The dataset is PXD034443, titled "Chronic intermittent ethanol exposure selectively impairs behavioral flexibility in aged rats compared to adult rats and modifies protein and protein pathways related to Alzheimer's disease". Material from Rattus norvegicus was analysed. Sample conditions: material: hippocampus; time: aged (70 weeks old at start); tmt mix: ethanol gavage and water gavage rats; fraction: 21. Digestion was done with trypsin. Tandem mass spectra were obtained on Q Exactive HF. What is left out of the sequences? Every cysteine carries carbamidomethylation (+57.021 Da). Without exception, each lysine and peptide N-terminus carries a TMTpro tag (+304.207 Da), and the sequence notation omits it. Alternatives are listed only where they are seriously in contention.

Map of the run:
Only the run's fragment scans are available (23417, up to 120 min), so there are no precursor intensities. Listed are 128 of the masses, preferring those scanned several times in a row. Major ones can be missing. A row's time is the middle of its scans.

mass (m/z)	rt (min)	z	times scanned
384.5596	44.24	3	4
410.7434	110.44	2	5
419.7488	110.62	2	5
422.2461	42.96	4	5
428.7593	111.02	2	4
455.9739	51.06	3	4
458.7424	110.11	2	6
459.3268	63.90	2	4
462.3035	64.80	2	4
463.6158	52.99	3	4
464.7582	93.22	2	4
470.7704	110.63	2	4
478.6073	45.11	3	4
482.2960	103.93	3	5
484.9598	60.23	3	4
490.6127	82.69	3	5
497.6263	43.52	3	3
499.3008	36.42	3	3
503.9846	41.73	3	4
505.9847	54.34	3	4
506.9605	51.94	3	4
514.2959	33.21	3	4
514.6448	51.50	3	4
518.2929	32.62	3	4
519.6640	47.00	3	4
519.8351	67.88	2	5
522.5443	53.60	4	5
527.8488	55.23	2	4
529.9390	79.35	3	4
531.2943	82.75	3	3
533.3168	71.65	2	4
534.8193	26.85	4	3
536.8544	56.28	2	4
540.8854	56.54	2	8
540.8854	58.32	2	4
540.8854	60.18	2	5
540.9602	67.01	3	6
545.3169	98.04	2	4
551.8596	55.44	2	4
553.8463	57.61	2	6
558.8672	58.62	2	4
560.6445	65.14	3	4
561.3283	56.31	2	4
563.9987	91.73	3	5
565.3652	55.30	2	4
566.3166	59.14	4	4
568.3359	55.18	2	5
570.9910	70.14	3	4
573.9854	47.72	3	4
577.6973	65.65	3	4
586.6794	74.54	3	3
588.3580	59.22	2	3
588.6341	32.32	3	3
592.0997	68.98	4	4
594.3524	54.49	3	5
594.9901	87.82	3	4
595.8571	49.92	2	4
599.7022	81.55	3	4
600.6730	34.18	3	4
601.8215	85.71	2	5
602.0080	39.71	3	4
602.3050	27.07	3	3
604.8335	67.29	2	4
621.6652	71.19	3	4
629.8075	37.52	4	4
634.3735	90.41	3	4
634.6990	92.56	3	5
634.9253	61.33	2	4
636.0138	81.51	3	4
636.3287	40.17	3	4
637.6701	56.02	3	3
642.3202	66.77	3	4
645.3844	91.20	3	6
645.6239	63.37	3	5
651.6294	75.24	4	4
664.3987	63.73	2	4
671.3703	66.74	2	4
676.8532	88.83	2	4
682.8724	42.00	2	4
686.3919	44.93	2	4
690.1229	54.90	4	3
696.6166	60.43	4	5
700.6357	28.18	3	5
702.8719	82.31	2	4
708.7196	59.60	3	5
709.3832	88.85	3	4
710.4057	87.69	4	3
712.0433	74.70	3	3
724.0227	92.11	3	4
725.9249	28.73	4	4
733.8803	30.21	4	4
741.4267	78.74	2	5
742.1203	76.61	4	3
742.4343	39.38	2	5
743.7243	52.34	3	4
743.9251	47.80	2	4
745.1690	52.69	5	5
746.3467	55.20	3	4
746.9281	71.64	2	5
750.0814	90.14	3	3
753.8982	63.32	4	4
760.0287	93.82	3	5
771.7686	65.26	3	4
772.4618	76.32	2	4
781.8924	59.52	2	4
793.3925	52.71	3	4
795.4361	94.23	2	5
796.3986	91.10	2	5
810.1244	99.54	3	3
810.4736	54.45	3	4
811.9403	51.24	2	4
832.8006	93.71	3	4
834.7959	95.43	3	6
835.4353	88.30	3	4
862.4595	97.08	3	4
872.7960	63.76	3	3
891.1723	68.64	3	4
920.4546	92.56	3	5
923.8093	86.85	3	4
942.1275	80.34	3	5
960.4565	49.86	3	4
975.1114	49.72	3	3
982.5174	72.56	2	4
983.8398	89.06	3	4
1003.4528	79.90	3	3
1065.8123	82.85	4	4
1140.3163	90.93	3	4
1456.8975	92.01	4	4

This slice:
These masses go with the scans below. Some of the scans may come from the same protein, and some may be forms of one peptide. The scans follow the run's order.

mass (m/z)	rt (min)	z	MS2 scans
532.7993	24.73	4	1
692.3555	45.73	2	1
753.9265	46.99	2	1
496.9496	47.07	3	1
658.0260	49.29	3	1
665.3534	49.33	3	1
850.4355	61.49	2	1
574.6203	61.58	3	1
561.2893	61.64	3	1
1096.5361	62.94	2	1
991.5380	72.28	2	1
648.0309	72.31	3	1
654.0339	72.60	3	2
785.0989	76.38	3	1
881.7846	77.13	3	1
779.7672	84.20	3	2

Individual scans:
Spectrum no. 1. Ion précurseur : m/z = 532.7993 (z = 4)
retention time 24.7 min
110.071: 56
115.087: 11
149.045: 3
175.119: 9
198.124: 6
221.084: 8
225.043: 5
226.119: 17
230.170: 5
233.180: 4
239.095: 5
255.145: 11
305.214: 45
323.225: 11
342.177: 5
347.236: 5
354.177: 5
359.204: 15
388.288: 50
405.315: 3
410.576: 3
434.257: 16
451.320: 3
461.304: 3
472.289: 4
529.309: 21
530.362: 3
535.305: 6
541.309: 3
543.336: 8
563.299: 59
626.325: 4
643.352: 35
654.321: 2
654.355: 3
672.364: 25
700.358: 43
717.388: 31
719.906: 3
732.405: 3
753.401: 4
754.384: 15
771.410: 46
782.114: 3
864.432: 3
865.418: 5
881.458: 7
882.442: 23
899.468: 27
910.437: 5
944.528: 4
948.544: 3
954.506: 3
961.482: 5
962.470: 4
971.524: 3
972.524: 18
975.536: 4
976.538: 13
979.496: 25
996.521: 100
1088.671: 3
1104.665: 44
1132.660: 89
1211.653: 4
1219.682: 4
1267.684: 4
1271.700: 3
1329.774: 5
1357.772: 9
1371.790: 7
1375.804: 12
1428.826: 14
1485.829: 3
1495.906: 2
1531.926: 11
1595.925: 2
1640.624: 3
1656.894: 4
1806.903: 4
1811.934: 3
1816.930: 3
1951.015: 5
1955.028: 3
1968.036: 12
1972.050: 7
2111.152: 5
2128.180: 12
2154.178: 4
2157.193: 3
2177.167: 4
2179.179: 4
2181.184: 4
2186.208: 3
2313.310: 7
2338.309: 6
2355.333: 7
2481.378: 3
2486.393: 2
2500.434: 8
Proposed peptide: EEHKPQQNGISPR
Certainty: 0.99
Could also be: nothing close
From: Ubiquitin carboxyl-terminal hydrolase (Usp13, A0ABK0M4U5)
Peak annotations: 110.071 imm H; 175.119 y1; 198.124 internal-PQ-CO; 226.119 internal-PQ; 255.145 y2-NH3; 305.214 cleaved tag; 342.177 y3-NH3; 354.177 internal-PQQ; 359.204 y3; 410.576 b5^3+; 434.257 b1; 472.289 y4; 529.309 y5; 530.362 internal-KP; 535.305 a2; 563.299 b2; 626.325 y6-NH3; 643.352 y6; 672.364 a3; 700.358 b3; 753.401 y7-H2O; 754.384 y7-NH3; 771.410 y7; 881.458 y8-H2O; 882.442 y8-NH3; 899.468 y8; 979.496 y9-NH3; 996.521 y9; 1104.665 a4; 1132.660 b4; 1329.774 a6; 1357.772 b6; 1428.826 y10; 1485.829 b7; 1656.894 b9; 2128.180 precursor

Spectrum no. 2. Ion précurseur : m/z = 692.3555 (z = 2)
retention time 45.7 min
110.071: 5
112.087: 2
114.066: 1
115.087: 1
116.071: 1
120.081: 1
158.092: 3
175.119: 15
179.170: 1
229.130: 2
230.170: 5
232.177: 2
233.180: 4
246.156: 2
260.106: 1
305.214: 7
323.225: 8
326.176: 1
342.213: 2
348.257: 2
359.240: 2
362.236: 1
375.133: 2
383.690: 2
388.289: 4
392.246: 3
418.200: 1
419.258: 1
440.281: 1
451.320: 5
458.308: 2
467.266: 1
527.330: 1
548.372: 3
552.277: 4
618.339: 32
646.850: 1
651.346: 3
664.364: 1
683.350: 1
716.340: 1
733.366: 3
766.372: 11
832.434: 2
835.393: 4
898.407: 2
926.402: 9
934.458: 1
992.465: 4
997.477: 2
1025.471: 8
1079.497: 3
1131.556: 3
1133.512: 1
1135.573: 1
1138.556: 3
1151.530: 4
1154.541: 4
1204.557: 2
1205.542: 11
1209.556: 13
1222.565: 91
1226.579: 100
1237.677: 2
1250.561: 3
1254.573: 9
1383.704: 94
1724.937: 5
Proposed peptide: SCVDCVLAR
Certainty: 0.99
Could also be: nothing close
From: Semaphorin-4A (Sema4a, A6J676)
Peak annotations: 112.087 imm R-NH3; 158.092 y1-NH3; 175.119 y1; 229.130 y2-NH3; 246.156 y2; 305.214 cleaved tag; 342.213 y3-NH3; 359.240 y3; 375.133 internal-CVD; 392.246 b1; 458.308 y4; 552.277 b2; 618.339 y5; 651.346 b3; 683.350 precursor-H2O^2+; 716.340 y6-NH3; 733.366 y6; 766.372 b4; 832.434 y7; 898.407 a5; 926.402 b5; 992.465 y8; 997.477 a6; 1025.471 b6; 1138.556 b7; 1383.704 precursor

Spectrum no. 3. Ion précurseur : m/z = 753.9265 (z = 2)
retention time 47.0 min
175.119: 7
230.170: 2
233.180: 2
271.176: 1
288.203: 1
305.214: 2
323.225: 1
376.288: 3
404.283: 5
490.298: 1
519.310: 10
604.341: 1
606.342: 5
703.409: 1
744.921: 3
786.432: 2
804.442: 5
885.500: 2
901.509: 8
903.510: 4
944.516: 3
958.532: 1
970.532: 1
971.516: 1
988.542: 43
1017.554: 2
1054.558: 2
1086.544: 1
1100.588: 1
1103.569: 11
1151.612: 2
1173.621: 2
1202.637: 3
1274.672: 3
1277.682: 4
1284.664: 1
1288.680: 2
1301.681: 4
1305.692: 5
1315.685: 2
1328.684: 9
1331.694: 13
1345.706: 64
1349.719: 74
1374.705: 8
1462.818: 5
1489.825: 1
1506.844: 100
Proposed peptide: VDSPTVNTTLR
Certainty: 0.99
Could also be: nothing close
From: Kinesin light chain (Klc2, A0A8I5Y868)
Peak annotations: 175.119 y1; 271.176 y2-NH3; 288.203 y2; 305.214 cleaved tag; 376.288 a1; 404.283 b1; 490.298 y4; 519.310 b2; 604.341 y5; 606.342 b3; 703.409 y6; 744.921 precursor-H2O^2+; 786.432 b5-H2O; 804.442 b5; 885.500 b6-H2O; 901.509 y8; 903.510 b6; 970.532 y9-H2O; 971.516 y9-NH3; 988.542 y9; 1017.554 b7; 1086.544 y10-NH3; 1100.588 b8-H2O; 1103.569 y10; 1506.844 precursor

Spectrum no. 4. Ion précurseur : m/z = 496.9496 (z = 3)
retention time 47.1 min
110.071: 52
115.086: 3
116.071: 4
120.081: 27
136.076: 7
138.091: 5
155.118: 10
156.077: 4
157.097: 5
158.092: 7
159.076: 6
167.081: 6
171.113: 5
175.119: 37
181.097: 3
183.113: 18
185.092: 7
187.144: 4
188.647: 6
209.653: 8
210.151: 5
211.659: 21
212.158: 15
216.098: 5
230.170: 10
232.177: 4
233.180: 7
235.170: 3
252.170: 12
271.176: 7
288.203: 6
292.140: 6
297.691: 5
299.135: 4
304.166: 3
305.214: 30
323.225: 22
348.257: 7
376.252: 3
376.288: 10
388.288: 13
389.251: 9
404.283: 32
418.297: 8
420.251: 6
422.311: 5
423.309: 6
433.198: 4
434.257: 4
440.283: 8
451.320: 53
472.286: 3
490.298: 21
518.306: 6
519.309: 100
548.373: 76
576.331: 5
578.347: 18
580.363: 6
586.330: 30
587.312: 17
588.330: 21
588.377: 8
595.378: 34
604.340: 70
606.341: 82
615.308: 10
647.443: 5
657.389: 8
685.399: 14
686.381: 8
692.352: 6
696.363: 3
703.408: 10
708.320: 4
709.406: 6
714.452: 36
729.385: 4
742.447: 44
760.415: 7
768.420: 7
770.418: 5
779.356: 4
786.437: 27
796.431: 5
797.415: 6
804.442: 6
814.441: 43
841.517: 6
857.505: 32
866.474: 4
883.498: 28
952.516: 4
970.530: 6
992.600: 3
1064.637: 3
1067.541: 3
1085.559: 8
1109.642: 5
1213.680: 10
Relative to scan 3, the neutral mass is about 18.01 Da lighter. Shared peaks include scan 3's b1, b2, b3, y1, y2, y4 and y5. Moved by the same mass: that scan's b5 to 786.437, y8 to 883.498, y9 to 970.530, y10 to 1085.559.
Proposed peptide: VDSPT[-18.0106]VNTTLR
Certainty: 0.80
Could also be: nothing close
From: Kinesin light chain (Klc2, A0A8I5Y868), if the peptide is right
Peak annotations: 155.118 internal-T[-18.0106]V-CO; 157.097 internal-SP-CO; 158.092 y1-NH3; 167.081 internal-SP-H2O; 175.119 y1; 181.097 internal-PT[-18.0106]; 183.113 internal-T[-18.0106]V; 185.092 internal-SP; 216.098 internal-NT; 271.176 y2-NH3; 288.203 y2; 305.214 cleaved tag; 376.288 a1; 389.251 y3; 404.283 b1; 472.286 y4-H2O; 490.298 y4; 519.309 b2; 578.347 a3; 586.330 y5-H2O; 587.312 y5-NH3; 588.330 b3-H2O; 604.340 y5; 606.341 b3; 685.399 y6-H2O; 686.381 y6-NH3; 768.420 b5-H2O; 786.437 b5; 866.474 y8-NH3; 883.498 y8; 952.516 y9-H2O; 970.530 y9; 1067.541 y10-H2O; 1085.559 y10

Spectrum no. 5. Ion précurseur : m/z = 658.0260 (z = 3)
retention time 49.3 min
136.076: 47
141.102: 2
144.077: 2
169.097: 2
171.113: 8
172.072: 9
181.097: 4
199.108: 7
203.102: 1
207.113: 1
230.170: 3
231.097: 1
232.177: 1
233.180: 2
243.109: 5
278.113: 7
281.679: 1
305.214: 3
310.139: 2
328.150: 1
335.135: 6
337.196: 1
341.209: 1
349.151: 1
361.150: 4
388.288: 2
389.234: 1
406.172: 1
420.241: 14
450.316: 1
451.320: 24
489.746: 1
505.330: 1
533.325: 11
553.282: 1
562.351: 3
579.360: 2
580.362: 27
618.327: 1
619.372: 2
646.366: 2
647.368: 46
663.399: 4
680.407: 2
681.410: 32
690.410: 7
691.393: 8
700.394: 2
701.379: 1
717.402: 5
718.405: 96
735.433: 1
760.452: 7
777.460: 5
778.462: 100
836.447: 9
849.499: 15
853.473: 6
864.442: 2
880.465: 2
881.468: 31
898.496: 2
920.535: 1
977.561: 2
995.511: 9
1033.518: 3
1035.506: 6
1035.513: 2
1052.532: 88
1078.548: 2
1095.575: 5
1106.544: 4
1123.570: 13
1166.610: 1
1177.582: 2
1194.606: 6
Proposed peptide: DINAYNGAAPTEK
Certainty: 0.99
Could also be: nothing close
From: Peroxiredoxin-6 (Prdx6, O35244)
Peak annotations: 136.076 imm Y; 141.102 internal-AP-CO; 144.077 internal-NG-CO; 169.097 internal-AP; 171.113 internal-PT-CO; 172.072 internal-NG; 181.097 internal-PT-H2O; 199.108 internal-PT; 203.102 internal-TE-CO; 231.097 internal-TE; 243.109 internal-NGA; 278.113 internal-YN; 281.679 y2-H2O^2+; 305.214 cleaved tag; 310.139 internal-PTE-H2O; 328.150 internal-PTE; 335.135 internal-YNG; 341.209 y3^2+; 349.151 internal-NAY; 406.172 internal-AYNG; 420.241 b1; 451.320 y1; 505.330 a2; 533.325 b2; 562.351 y2-H2O; 580.362 y2; 619.372 a3; 647.368 b3; 663.399 y3-H2O; 681.410 y3; 690.410 a4; 700.394 b4-H2O; 701.379 b4-NH3; 718.405 b4; 760.452 y4-H2O; 778.462 y4; 849.499 y5; 853.473 a5; 864.442 b5-NH3; 881.468 b5; 920.535 y6; 977.561 y7; 995.511 b6; 1035.506 b7-NH3; 1052.532 b7; 1095.575 a8; 1106.544 b8-NH3; 1123.570 b8; 1166.610 a9; 1177.582 b9-NH3; 1194.606 b9

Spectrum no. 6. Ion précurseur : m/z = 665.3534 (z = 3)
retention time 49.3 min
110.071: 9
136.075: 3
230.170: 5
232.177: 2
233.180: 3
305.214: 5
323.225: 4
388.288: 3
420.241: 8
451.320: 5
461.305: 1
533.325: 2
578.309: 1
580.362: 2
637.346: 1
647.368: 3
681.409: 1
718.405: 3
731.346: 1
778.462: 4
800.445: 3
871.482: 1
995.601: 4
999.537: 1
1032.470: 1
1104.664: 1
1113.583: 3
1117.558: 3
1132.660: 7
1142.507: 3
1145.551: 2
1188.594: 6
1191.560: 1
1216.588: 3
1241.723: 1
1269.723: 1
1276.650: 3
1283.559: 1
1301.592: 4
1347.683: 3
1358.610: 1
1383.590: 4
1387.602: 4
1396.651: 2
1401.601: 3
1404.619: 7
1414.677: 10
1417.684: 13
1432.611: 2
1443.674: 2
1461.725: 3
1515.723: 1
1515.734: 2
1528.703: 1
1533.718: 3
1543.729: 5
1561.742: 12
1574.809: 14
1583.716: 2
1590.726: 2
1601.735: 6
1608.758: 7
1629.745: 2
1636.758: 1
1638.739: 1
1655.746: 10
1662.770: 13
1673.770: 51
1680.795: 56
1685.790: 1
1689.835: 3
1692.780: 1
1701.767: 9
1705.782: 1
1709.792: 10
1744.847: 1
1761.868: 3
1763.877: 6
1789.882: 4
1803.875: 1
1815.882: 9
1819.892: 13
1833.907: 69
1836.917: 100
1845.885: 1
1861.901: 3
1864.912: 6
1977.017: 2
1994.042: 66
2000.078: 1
Proposed peptide: none found

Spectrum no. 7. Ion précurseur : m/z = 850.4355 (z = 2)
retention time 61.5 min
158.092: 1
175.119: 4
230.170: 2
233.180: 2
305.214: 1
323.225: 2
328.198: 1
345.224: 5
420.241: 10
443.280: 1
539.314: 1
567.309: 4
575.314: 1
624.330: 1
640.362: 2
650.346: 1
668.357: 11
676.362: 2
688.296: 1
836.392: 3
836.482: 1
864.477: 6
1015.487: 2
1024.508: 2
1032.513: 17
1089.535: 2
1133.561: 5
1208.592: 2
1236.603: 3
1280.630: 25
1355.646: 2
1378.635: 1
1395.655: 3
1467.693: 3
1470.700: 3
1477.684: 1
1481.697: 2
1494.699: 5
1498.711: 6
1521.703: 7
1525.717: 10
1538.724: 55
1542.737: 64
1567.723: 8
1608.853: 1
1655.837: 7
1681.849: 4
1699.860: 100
Proposed peptide: DFTPVCTTELGR
Certainty: 0.99
Could also be: nothing close
From: Peroxiredoxin-6 (Prdx6, O35244)
Peak annotations: 158.092 y1-NH3; 175.119 y1; 305.214 cleaved tag; 328.198 y3-NH3; 345.224 y3; 420.241 b1; 539.314 a2; 567.309 b2; 575.314 y5; 640.362 a3; 650.346 b3-H2O; 668.357 b3; 676.362 y6; 688.296 internal-PVCTTE; 836.392 y7; 836.482 a5; 864.477 b5; 1015.487 y9-NH3; 1024.508 b6; 1032.513 y9; 1133.561 y10; 1208.592 b8-H2O; 1280.630 y11; 1355.646 b9; 1699.860 precursor

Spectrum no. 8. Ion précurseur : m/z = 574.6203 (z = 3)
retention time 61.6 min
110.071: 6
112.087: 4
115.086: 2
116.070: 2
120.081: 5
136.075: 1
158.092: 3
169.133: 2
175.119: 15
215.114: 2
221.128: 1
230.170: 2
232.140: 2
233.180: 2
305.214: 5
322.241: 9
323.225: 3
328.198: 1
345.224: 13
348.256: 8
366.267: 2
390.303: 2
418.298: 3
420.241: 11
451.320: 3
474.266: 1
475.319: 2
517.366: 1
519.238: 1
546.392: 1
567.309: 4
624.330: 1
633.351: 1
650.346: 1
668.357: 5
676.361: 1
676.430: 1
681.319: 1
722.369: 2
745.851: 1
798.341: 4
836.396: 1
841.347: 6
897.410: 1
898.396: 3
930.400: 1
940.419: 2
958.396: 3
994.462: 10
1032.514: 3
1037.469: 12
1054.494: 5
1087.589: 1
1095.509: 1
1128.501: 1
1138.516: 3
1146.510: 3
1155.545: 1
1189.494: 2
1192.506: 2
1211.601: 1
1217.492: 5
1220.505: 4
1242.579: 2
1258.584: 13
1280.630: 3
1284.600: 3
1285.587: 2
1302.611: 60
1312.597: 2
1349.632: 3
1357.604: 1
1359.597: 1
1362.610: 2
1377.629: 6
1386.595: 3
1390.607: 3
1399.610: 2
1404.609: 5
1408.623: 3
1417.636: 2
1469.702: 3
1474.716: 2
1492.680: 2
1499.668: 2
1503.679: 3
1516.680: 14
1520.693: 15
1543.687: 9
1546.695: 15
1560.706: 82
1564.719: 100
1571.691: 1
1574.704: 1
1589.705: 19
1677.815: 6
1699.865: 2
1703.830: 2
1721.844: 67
Proposed peptide: not identified

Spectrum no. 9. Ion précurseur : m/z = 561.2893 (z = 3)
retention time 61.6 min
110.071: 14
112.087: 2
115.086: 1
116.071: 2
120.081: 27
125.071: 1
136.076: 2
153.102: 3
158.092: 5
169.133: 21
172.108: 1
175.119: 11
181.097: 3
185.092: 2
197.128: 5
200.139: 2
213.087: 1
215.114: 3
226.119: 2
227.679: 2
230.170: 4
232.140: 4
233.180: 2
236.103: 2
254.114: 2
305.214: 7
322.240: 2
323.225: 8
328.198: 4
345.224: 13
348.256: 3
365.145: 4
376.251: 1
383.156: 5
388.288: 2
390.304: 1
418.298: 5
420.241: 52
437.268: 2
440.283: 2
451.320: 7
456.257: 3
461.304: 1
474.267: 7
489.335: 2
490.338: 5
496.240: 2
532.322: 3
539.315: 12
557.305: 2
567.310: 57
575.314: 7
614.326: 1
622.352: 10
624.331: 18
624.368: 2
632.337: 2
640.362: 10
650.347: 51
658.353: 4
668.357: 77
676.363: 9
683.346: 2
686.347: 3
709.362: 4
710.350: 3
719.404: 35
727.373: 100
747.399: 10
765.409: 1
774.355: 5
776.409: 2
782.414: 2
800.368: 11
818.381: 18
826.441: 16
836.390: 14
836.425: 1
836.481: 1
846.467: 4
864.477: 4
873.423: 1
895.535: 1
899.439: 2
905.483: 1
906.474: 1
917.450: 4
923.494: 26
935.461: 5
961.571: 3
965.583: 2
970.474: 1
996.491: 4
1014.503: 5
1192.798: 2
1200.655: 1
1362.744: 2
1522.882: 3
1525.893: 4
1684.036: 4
Relative to scan 7, the neutral mass is about 18.01 Da lighter. The peaks in common include that scan's b1, b2, b3, b5, y1, y3 and y5. Shifted by that mass: scan 7's y6 to 658.353, y7 to 818.381, y9 to 1014.503.
Proposed peptide: DFTPVCT[-18.0106]TELGR
Certainty: 0.75
Could also be: nothing close
From: Peroxiredoxin-6 (Prdx6, O35244), if the peptide is right
Peak annotations: 112.087 imm R-NH3; 120.081 imm F; 158.092 y1-NH3; 169.133 internal-PV-CO; 175.119 y1; 185.092 internal-T[-18.0106]T; 197.128 internal-PV; 215.114 y2-NH3; 232.140 y2; 305.214 cleaved tag; 328.198 y3-NH3; 345.224 y3; 420.241 b1; 456.257 y4-H2O; 474.267 y4; 539.315 a2; 557.305 y5-H2O; 567.310 b2; 575.314 y5; 640.362 a3; 650.347 b3-H2O; 658.353 y6; 668.357 b3; 747.399 b4-H2O; 765.409 b4; 800.368 y7-H2O; 818.381 y7; 836.481 a5; 846.467 b5-H2O; 864.477 b5; 899.439 y8-H2O; 917.450 y8; 996.491 y9-H2O; 1014.503 y9

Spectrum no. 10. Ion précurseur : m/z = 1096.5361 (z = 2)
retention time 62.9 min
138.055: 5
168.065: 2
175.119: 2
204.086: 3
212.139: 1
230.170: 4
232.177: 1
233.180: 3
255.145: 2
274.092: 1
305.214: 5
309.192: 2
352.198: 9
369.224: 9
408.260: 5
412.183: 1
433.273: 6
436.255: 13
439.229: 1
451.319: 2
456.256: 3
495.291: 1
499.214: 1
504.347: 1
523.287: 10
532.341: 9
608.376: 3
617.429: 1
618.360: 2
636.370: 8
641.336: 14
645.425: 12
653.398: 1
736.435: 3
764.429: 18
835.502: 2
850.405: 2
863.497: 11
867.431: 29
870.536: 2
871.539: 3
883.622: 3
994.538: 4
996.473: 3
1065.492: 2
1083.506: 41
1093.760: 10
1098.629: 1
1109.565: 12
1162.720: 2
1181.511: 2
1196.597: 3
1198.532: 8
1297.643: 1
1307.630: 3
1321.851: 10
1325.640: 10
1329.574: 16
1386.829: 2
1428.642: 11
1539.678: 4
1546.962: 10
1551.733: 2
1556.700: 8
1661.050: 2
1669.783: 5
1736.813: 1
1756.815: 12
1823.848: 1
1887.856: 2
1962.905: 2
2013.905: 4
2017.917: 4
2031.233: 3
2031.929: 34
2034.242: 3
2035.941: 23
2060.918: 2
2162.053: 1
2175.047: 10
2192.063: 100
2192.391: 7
Proposed peptide: MSLQVMDSEPEGQSPPR
Certainty: 0.99
Could also be: nothing close
From: Phospholipid phosphatase-related protein type 4 (Plppr4, Q7TMB7)
Peak annotations: 175.119 y1; 255.145 y2-NH3; 305.214 cleaved tag; 352.198 y3-NH3; 369.224 y3; 408.260 a1; 412.183 internal-PEGQ; 436.255 b1; 439.229 y4-NH3; 456.256 y4; 495.291 a2; 499.214 internal-PEGQS; 523.287 b2; 608.376 a3; 618.360 b3-H2O; 636.370 b3; 641.336 y6; 736.435 a4; 764.429 b4; 835.502 a5; 850.405 y8-NH3; 863.497 b5; 867.431 y8; 994.538 b6; 996.473 y9; 1065.492 y10-H2O; 1083.506 y10; 1109.565 b7; 1181.511 y11-NH3; 1196.597 b8; 1198.532 y11; 1297.643 a9; 1307.630 b9-H2O; 1325.640 b9; 1329.574 y12; 1428.642 y13; 1539.678 y14-NH3; 1551.733 b11; 1556.700 y14; 1669.783 y15; 1736.813 b13; 1756.815 y16; 1823.848 b14; 2192.063 precursor

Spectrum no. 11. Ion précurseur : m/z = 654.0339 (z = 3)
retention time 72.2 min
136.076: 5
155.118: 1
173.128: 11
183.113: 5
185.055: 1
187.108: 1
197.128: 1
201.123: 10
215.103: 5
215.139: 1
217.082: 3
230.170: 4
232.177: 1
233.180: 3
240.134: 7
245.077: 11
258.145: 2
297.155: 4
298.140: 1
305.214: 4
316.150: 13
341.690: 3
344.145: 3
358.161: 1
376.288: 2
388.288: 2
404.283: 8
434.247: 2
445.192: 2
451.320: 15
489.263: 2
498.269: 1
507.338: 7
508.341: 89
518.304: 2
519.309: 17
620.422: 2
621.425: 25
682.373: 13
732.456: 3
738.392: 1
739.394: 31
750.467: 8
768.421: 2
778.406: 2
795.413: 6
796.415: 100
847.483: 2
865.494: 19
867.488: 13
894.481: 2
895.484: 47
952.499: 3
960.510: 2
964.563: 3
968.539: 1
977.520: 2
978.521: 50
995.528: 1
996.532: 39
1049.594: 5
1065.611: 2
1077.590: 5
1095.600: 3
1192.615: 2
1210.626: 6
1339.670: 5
Proposed peptide: VDYGGVTVDELGK
Certainty: 0.99
Could also be: nothing close
From: Phosphatidylethanolamine-binding protein 1 (Pebp1, P31044)
Peak annotations: 136.076 imm Y; 173.128 internal-VT-CO; 183.113 internal-VT-H2O; 187.108 internal-VD-CO; 201.123 internal-VT; 215.103 internal-VD; 217.082 internal-DE-CO; 240.134 internal-GVT-H2O; 245.077 internal-DE; 258.145 internal-GVT; 298.140 internal-TVD-H2O; 305.214 cleaved tag; 316.150 internal-TVD; 344.145 internal-VDE; 358.161 internal-DEL; 376.288 a1; 404.283 b1; 445.192 internal-TVDE; 451.320 y1; 508.341 y2; 519.309 b2; 621.425 y3; 682.373 b3; 732.456 y4-H2O; 739.394 b4; 750.467 y4; 768.421 a5; 778.406 b5-H2O; 796.415 b5; 847.483 y5-H2O; 865.494 y5; 867.488 a6; 895.484 b6; 964.563 y6; 968.539 a7; 978.521 b7-H2O; 996.532 b7; 1065.611 y7; 1077.590 b8-H2O; 1095.600 b8; 1192.615 b9-H2O; 1210.626 b9; 1339.670 b10

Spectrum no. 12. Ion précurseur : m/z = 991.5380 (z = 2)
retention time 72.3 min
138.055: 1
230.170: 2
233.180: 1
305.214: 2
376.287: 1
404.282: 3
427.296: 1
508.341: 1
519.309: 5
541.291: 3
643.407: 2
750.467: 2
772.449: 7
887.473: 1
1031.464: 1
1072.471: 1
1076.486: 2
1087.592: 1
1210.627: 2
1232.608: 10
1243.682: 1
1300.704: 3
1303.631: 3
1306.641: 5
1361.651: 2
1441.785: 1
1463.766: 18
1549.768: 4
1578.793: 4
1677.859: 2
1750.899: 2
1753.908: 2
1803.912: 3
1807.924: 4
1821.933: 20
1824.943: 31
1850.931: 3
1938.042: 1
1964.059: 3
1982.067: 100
Relative to scan 11, this peptide measures about 21.98 Da heavier. The peaks in common include that scan's b1, b2, y2 and y4. Moved by the same mass: that scan's b9 to 1232.608, b10 to 1361.651, y5 to 887.473, y7 to 1087.592.
Proposed peptide: VDYGGVTVDELGK, carrying a sodium ion in place of a proton (+21.982 Da) at an undetermined site
Certainty: 0.90
Could also be: nothing close
From: Phosphatidylethanolamine-binding protein 1 (Pebp1, P31044)
Peak annotations: 305.214 cleaved tag; 376.287 a1; 404.282 b1; 508.341 y2; 519.309 b2; 750.467 y4; 887.473 y5; 1087.592 y7; 1232.608 b9; 1243.682 y9; 1300.704 y10; 1361.651 b10; 1463.766 y11; 1578.793 y12; 1982.067 precursor

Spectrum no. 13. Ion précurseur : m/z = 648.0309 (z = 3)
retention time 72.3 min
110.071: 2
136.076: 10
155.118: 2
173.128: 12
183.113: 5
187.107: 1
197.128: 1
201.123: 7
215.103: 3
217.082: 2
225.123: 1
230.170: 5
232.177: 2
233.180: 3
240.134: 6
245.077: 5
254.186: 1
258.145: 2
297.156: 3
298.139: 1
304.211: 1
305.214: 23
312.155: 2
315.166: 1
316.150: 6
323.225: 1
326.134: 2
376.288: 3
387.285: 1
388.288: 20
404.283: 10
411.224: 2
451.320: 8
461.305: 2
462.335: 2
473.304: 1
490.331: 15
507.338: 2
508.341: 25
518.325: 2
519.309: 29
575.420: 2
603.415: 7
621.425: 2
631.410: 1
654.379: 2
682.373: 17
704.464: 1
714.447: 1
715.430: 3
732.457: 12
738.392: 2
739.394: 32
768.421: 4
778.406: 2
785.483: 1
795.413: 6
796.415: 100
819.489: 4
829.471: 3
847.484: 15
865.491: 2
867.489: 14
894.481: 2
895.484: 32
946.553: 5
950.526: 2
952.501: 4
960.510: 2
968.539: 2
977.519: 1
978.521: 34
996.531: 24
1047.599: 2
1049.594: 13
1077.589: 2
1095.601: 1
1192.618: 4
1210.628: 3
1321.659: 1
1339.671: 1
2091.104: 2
Against scan 11, this peptide measures about 18.01 Da lighter. Shared peaks include scan 11's b5, b6, b7, b8, b9, y1, y2 and y3. Moved by the same mass: scan 11's b10 to 1321.659, y4 to 732.457, y5 to 847.484, y6 to 946.553, y7 to 1047.599.
Proposed peptide: VDYGGVTVDE[-18.0106]LGK
Certainty: 0.80
Could also be: nothing close
From: Phosphatidylethanolamine-binding protein 1 (Pebp1, P31044), if the peptide is right
Peak annotations: 136.076 imm Y; 173.128 internal-VT-CO; 183.113 internal-VT-H2O; 187.107 internal-VD-CO; 197.128 internal-E[-18.0106]L-CO; 201.123 internal-VT; 215.103 internal-VD; 225.123 internal-E[-18.0106]L; 240.134 internal-GVT-H2O; 258.145 internal-GVT; 298.139 internal-TVD-H2O; 305.214 cleaved tag; 315.166 internal-GGVT; 316.150 internal-TVD; 326.134 internal-VDE[-18.0106]; 376.288 a1; 404.283 b1; 451.320 y1; 490.331 y2-H2O; 508.341 y2; 519.309 b2; 603.415 y3-H2O; 621.425 y3; 654.379 a3; 682.373 b3; 714.447 y4-H2O; 715.430 y4-NH3; 732.457 y4; 739.394 b4; 768.421 a5; 778.406 b5-H2O; 796.415 b5; 829.471 y5-H2O; 847.484 y5; 867.489 a6; 895.484 b6; 946.553 y6; 968.539 a7; 978.521 b7-H2O; 996.531 b7; 1047.599 y7; 1077.589 b8-H2O; 1095.601 b8; 1192.618 b9-H2O; 1210.628 b9; 1321.659 b10

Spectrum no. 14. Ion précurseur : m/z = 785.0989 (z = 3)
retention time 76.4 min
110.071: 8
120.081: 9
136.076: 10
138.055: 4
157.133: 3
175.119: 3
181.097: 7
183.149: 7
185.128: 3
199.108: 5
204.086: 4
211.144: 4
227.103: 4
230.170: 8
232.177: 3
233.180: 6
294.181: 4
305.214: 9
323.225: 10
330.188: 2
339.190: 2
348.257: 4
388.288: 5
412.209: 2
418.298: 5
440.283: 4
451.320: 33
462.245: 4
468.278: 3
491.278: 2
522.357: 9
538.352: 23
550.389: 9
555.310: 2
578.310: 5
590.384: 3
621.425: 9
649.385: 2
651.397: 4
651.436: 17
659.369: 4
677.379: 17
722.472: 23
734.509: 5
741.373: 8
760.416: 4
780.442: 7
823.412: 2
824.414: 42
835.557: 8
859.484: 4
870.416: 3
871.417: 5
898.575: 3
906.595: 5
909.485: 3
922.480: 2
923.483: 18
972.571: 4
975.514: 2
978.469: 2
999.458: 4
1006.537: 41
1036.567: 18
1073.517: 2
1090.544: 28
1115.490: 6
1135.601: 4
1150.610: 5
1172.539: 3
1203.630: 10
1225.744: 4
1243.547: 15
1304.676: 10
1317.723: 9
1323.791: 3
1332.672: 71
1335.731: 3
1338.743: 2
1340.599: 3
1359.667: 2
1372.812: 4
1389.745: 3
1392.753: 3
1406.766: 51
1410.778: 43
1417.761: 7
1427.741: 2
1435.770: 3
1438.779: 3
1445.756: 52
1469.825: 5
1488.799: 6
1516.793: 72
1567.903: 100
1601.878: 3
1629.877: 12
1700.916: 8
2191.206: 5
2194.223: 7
Proposed peptide: GESVM[+15.9949]VLPTLPEEEAK
Certainty: 0.99
Could also be: nothing close
From: Peroxiredoxin-6 (Prdx6, O35244)
Peak annotations: 305.214 cleaved tag; 451.320 y1; 491.278 b2; 522.357 y2; 578.310 b3; 649.385 a4; 651.397 y3; 659.369 y9^2+; 677.379 b4; 760.416 b5-CH4SO; 780.442 y4; 824.414 b5; 859.484 b6-CH4SO; 909.485 y5; 923.483 b6; 972.571 b7-CH4SO; 1006.537 y6; 1036.567 b7; 1317.723 y9

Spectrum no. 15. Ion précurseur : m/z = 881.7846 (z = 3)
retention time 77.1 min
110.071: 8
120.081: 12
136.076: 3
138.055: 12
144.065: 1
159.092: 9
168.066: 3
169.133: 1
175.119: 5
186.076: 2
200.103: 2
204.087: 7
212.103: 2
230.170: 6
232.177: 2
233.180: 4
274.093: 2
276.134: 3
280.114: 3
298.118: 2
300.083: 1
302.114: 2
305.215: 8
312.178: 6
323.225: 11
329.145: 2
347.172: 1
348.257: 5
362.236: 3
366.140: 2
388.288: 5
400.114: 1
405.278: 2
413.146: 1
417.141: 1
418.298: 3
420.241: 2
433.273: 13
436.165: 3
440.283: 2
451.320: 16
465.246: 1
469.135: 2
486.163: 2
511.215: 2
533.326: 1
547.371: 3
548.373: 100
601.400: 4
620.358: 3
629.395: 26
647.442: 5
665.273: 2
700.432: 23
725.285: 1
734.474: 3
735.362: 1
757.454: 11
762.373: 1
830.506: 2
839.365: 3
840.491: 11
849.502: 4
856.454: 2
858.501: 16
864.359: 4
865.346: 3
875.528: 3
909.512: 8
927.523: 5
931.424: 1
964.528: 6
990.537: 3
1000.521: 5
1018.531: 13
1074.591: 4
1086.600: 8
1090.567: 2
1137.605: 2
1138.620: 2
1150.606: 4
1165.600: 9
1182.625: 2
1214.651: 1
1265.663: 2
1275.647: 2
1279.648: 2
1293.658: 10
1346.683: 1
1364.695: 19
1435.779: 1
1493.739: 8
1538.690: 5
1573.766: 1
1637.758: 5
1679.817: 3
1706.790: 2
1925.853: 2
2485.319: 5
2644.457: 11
Proposed peptide: GAPVAGTCFQAEWDDSVPK
Certainty: 0.99
Could also be: nothing close
From: Phosphatidylethanolamine-binding protein 1 (Pebp1, P31044)
Peak annotations: 120.081 imm F; 159.092 imm W; 200.103 internal-QA; 276.134 internal-FQ; 302.114 internal-WD; 305.215 cleaved tag; 329.145 internal-QAE; 347.172 internal-FQA; 362.236 b1; 405.278 a2; 417.141 internal-WDD; 433.273 b2; 436.165 internal-CFQ; 451.320 y1; 548.373 y2; 601.400 a4; 629.395 b4; 647.442 y3; 700.432 b5; 734.474 y4; 757.454 b6; 830.506 a7; 840.491 b7-H2O; 849.502 y5; 858.501 b7; 964.528 y6; 990.537 a8; 1000.521 b8-H2O; 1018.531 b8; 1137.605 a9; 1150.606 y7; 1165.600 b9; 1265.663 a10; 1275.647 b10-H2O; 1279.648 y8; 1293.658 b10; 1346.683 b11-H2O; 1364.695 b11; 1493.739 b12; 1679.817 b13

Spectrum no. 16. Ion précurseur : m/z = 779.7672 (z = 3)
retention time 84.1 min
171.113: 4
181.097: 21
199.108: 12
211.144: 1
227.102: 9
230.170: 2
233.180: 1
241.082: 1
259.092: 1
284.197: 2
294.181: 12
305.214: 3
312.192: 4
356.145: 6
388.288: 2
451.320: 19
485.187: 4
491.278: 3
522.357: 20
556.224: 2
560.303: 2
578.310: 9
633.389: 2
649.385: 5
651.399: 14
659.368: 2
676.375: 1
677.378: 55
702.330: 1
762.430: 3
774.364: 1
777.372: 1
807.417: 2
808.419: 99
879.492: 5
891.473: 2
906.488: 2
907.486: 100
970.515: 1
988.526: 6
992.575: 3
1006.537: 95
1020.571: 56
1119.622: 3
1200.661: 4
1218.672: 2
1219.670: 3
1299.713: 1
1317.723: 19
Against scan 14, this peptide measures about 16.00 Da lighter. Recurring here: scan 14's b3, b4, y1, y2, y3, y6, y9 and y9^2+. Shifted by that mass: scan 14's b5 to 808.419, b6 to 907.486, b7 to 1020.571.
Proposed peptide: GESVMVLPTLPEEEAK
Certainty: 0.99
Could also be: nothing close
From: Peroxiredoxin-6 (Prdx6, O35244)
Peak annotations: 171.113 internal-PT-CO; 181.097 internal-PT-H2O; 199.108 internal-PT; 211.144 internal-LP; 227.102 internal-PE; 241.082 internal-EE-H2O; 259.092 internal-EE; 294.181 internal-LPT-H2O; 305.214 cleaved tag; 312.192 internal-LPT; 356.145 internal-PEE; 451.320 y1; 485.187 internal-PEEE; 491.278 b2; 522.357 y2; 556.224 internal-PEEEA; 578.310 b3; 633.389 y3-H2O; 649.385 a4; 651.399 y3; 659.368 y9^2+; 677.378 b4; 762.430 y4-H2O; 808.419 b5; 879.492 a6; 891.473 y5-H2O; 907.486 b6; 988.526 y15^2+; 992.575 a7; 1006.537 y6; 1020.571 b7; 1119.622 y7; 1200.661 b9-H2O; 1218.672 b9; 1299.713 y9-H2O; 1317.723 y9

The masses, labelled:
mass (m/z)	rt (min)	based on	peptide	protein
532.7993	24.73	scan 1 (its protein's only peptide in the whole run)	EEHKPQQNGISPR	Usp13 (rests on one peptide)
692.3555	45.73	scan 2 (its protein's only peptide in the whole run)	SCVDCVLAR	Sema4a (rests on one peptide)
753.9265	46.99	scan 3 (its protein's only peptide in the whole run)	VDSPTVNTTLR	Klc2 (rests on one peptide)
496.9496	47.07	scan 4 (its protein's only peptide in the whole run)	VDSPT[-18.0106]VNTTLR (uncertain)	Klc2, if the peptide is right (rests on one peptide)
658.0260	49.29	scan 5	DINAYNGAAPTEK	Prdx6
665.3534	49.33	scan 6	unknown	-
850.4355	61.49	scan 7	DFTPVCTTELGR	Prdx6
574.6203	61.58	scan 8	unknown	-
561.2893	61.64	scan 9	DFTPVCT[-18.0106]TELGR (uncertain)	Prdx6, if the peptide is right
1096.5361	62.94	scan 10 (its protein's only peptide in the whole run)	MSLQVMDSEPEGQSPPR	Plppr4 (rests on one peptide)
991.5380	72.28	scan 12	VDYGGVTVDELGK + a sodium ion in place of a proton (+21.982 Da) (site open)	Pebp1
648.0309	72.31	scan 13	VDYGGVTVDE[-18.0106]LGK (uncertain)	Pebp1, if the peptide is right
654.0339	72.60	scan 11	VDYGGVTVDELGK	Pebp1
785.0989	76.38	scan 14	GESVM[+15.9949]VLPTLPEEEAK	Prdx6
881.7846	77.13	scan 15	GAPVAGTCFQAEWDDSVPK	Pebp1
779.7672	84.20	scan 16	GESVMVLPTLPEEEAK	Prdx6

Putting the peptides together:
- Scans 5, 7, 14 and 16: 3 peptides of Peroxiredoxin-6 (Prdx6, O35244). These scans cover residues 42-53, 85-97 and 184-199 of its 224 residues. Scan 9 may belong here too.
- Scans 11, 12 and 15: 2 peptides of Phosphatidylethanolamine-binding protein 1 (Pebp1, P31044). These scans cover residues 27-39 and 161-179 of its 187 residues. Scan 13 may belong here too.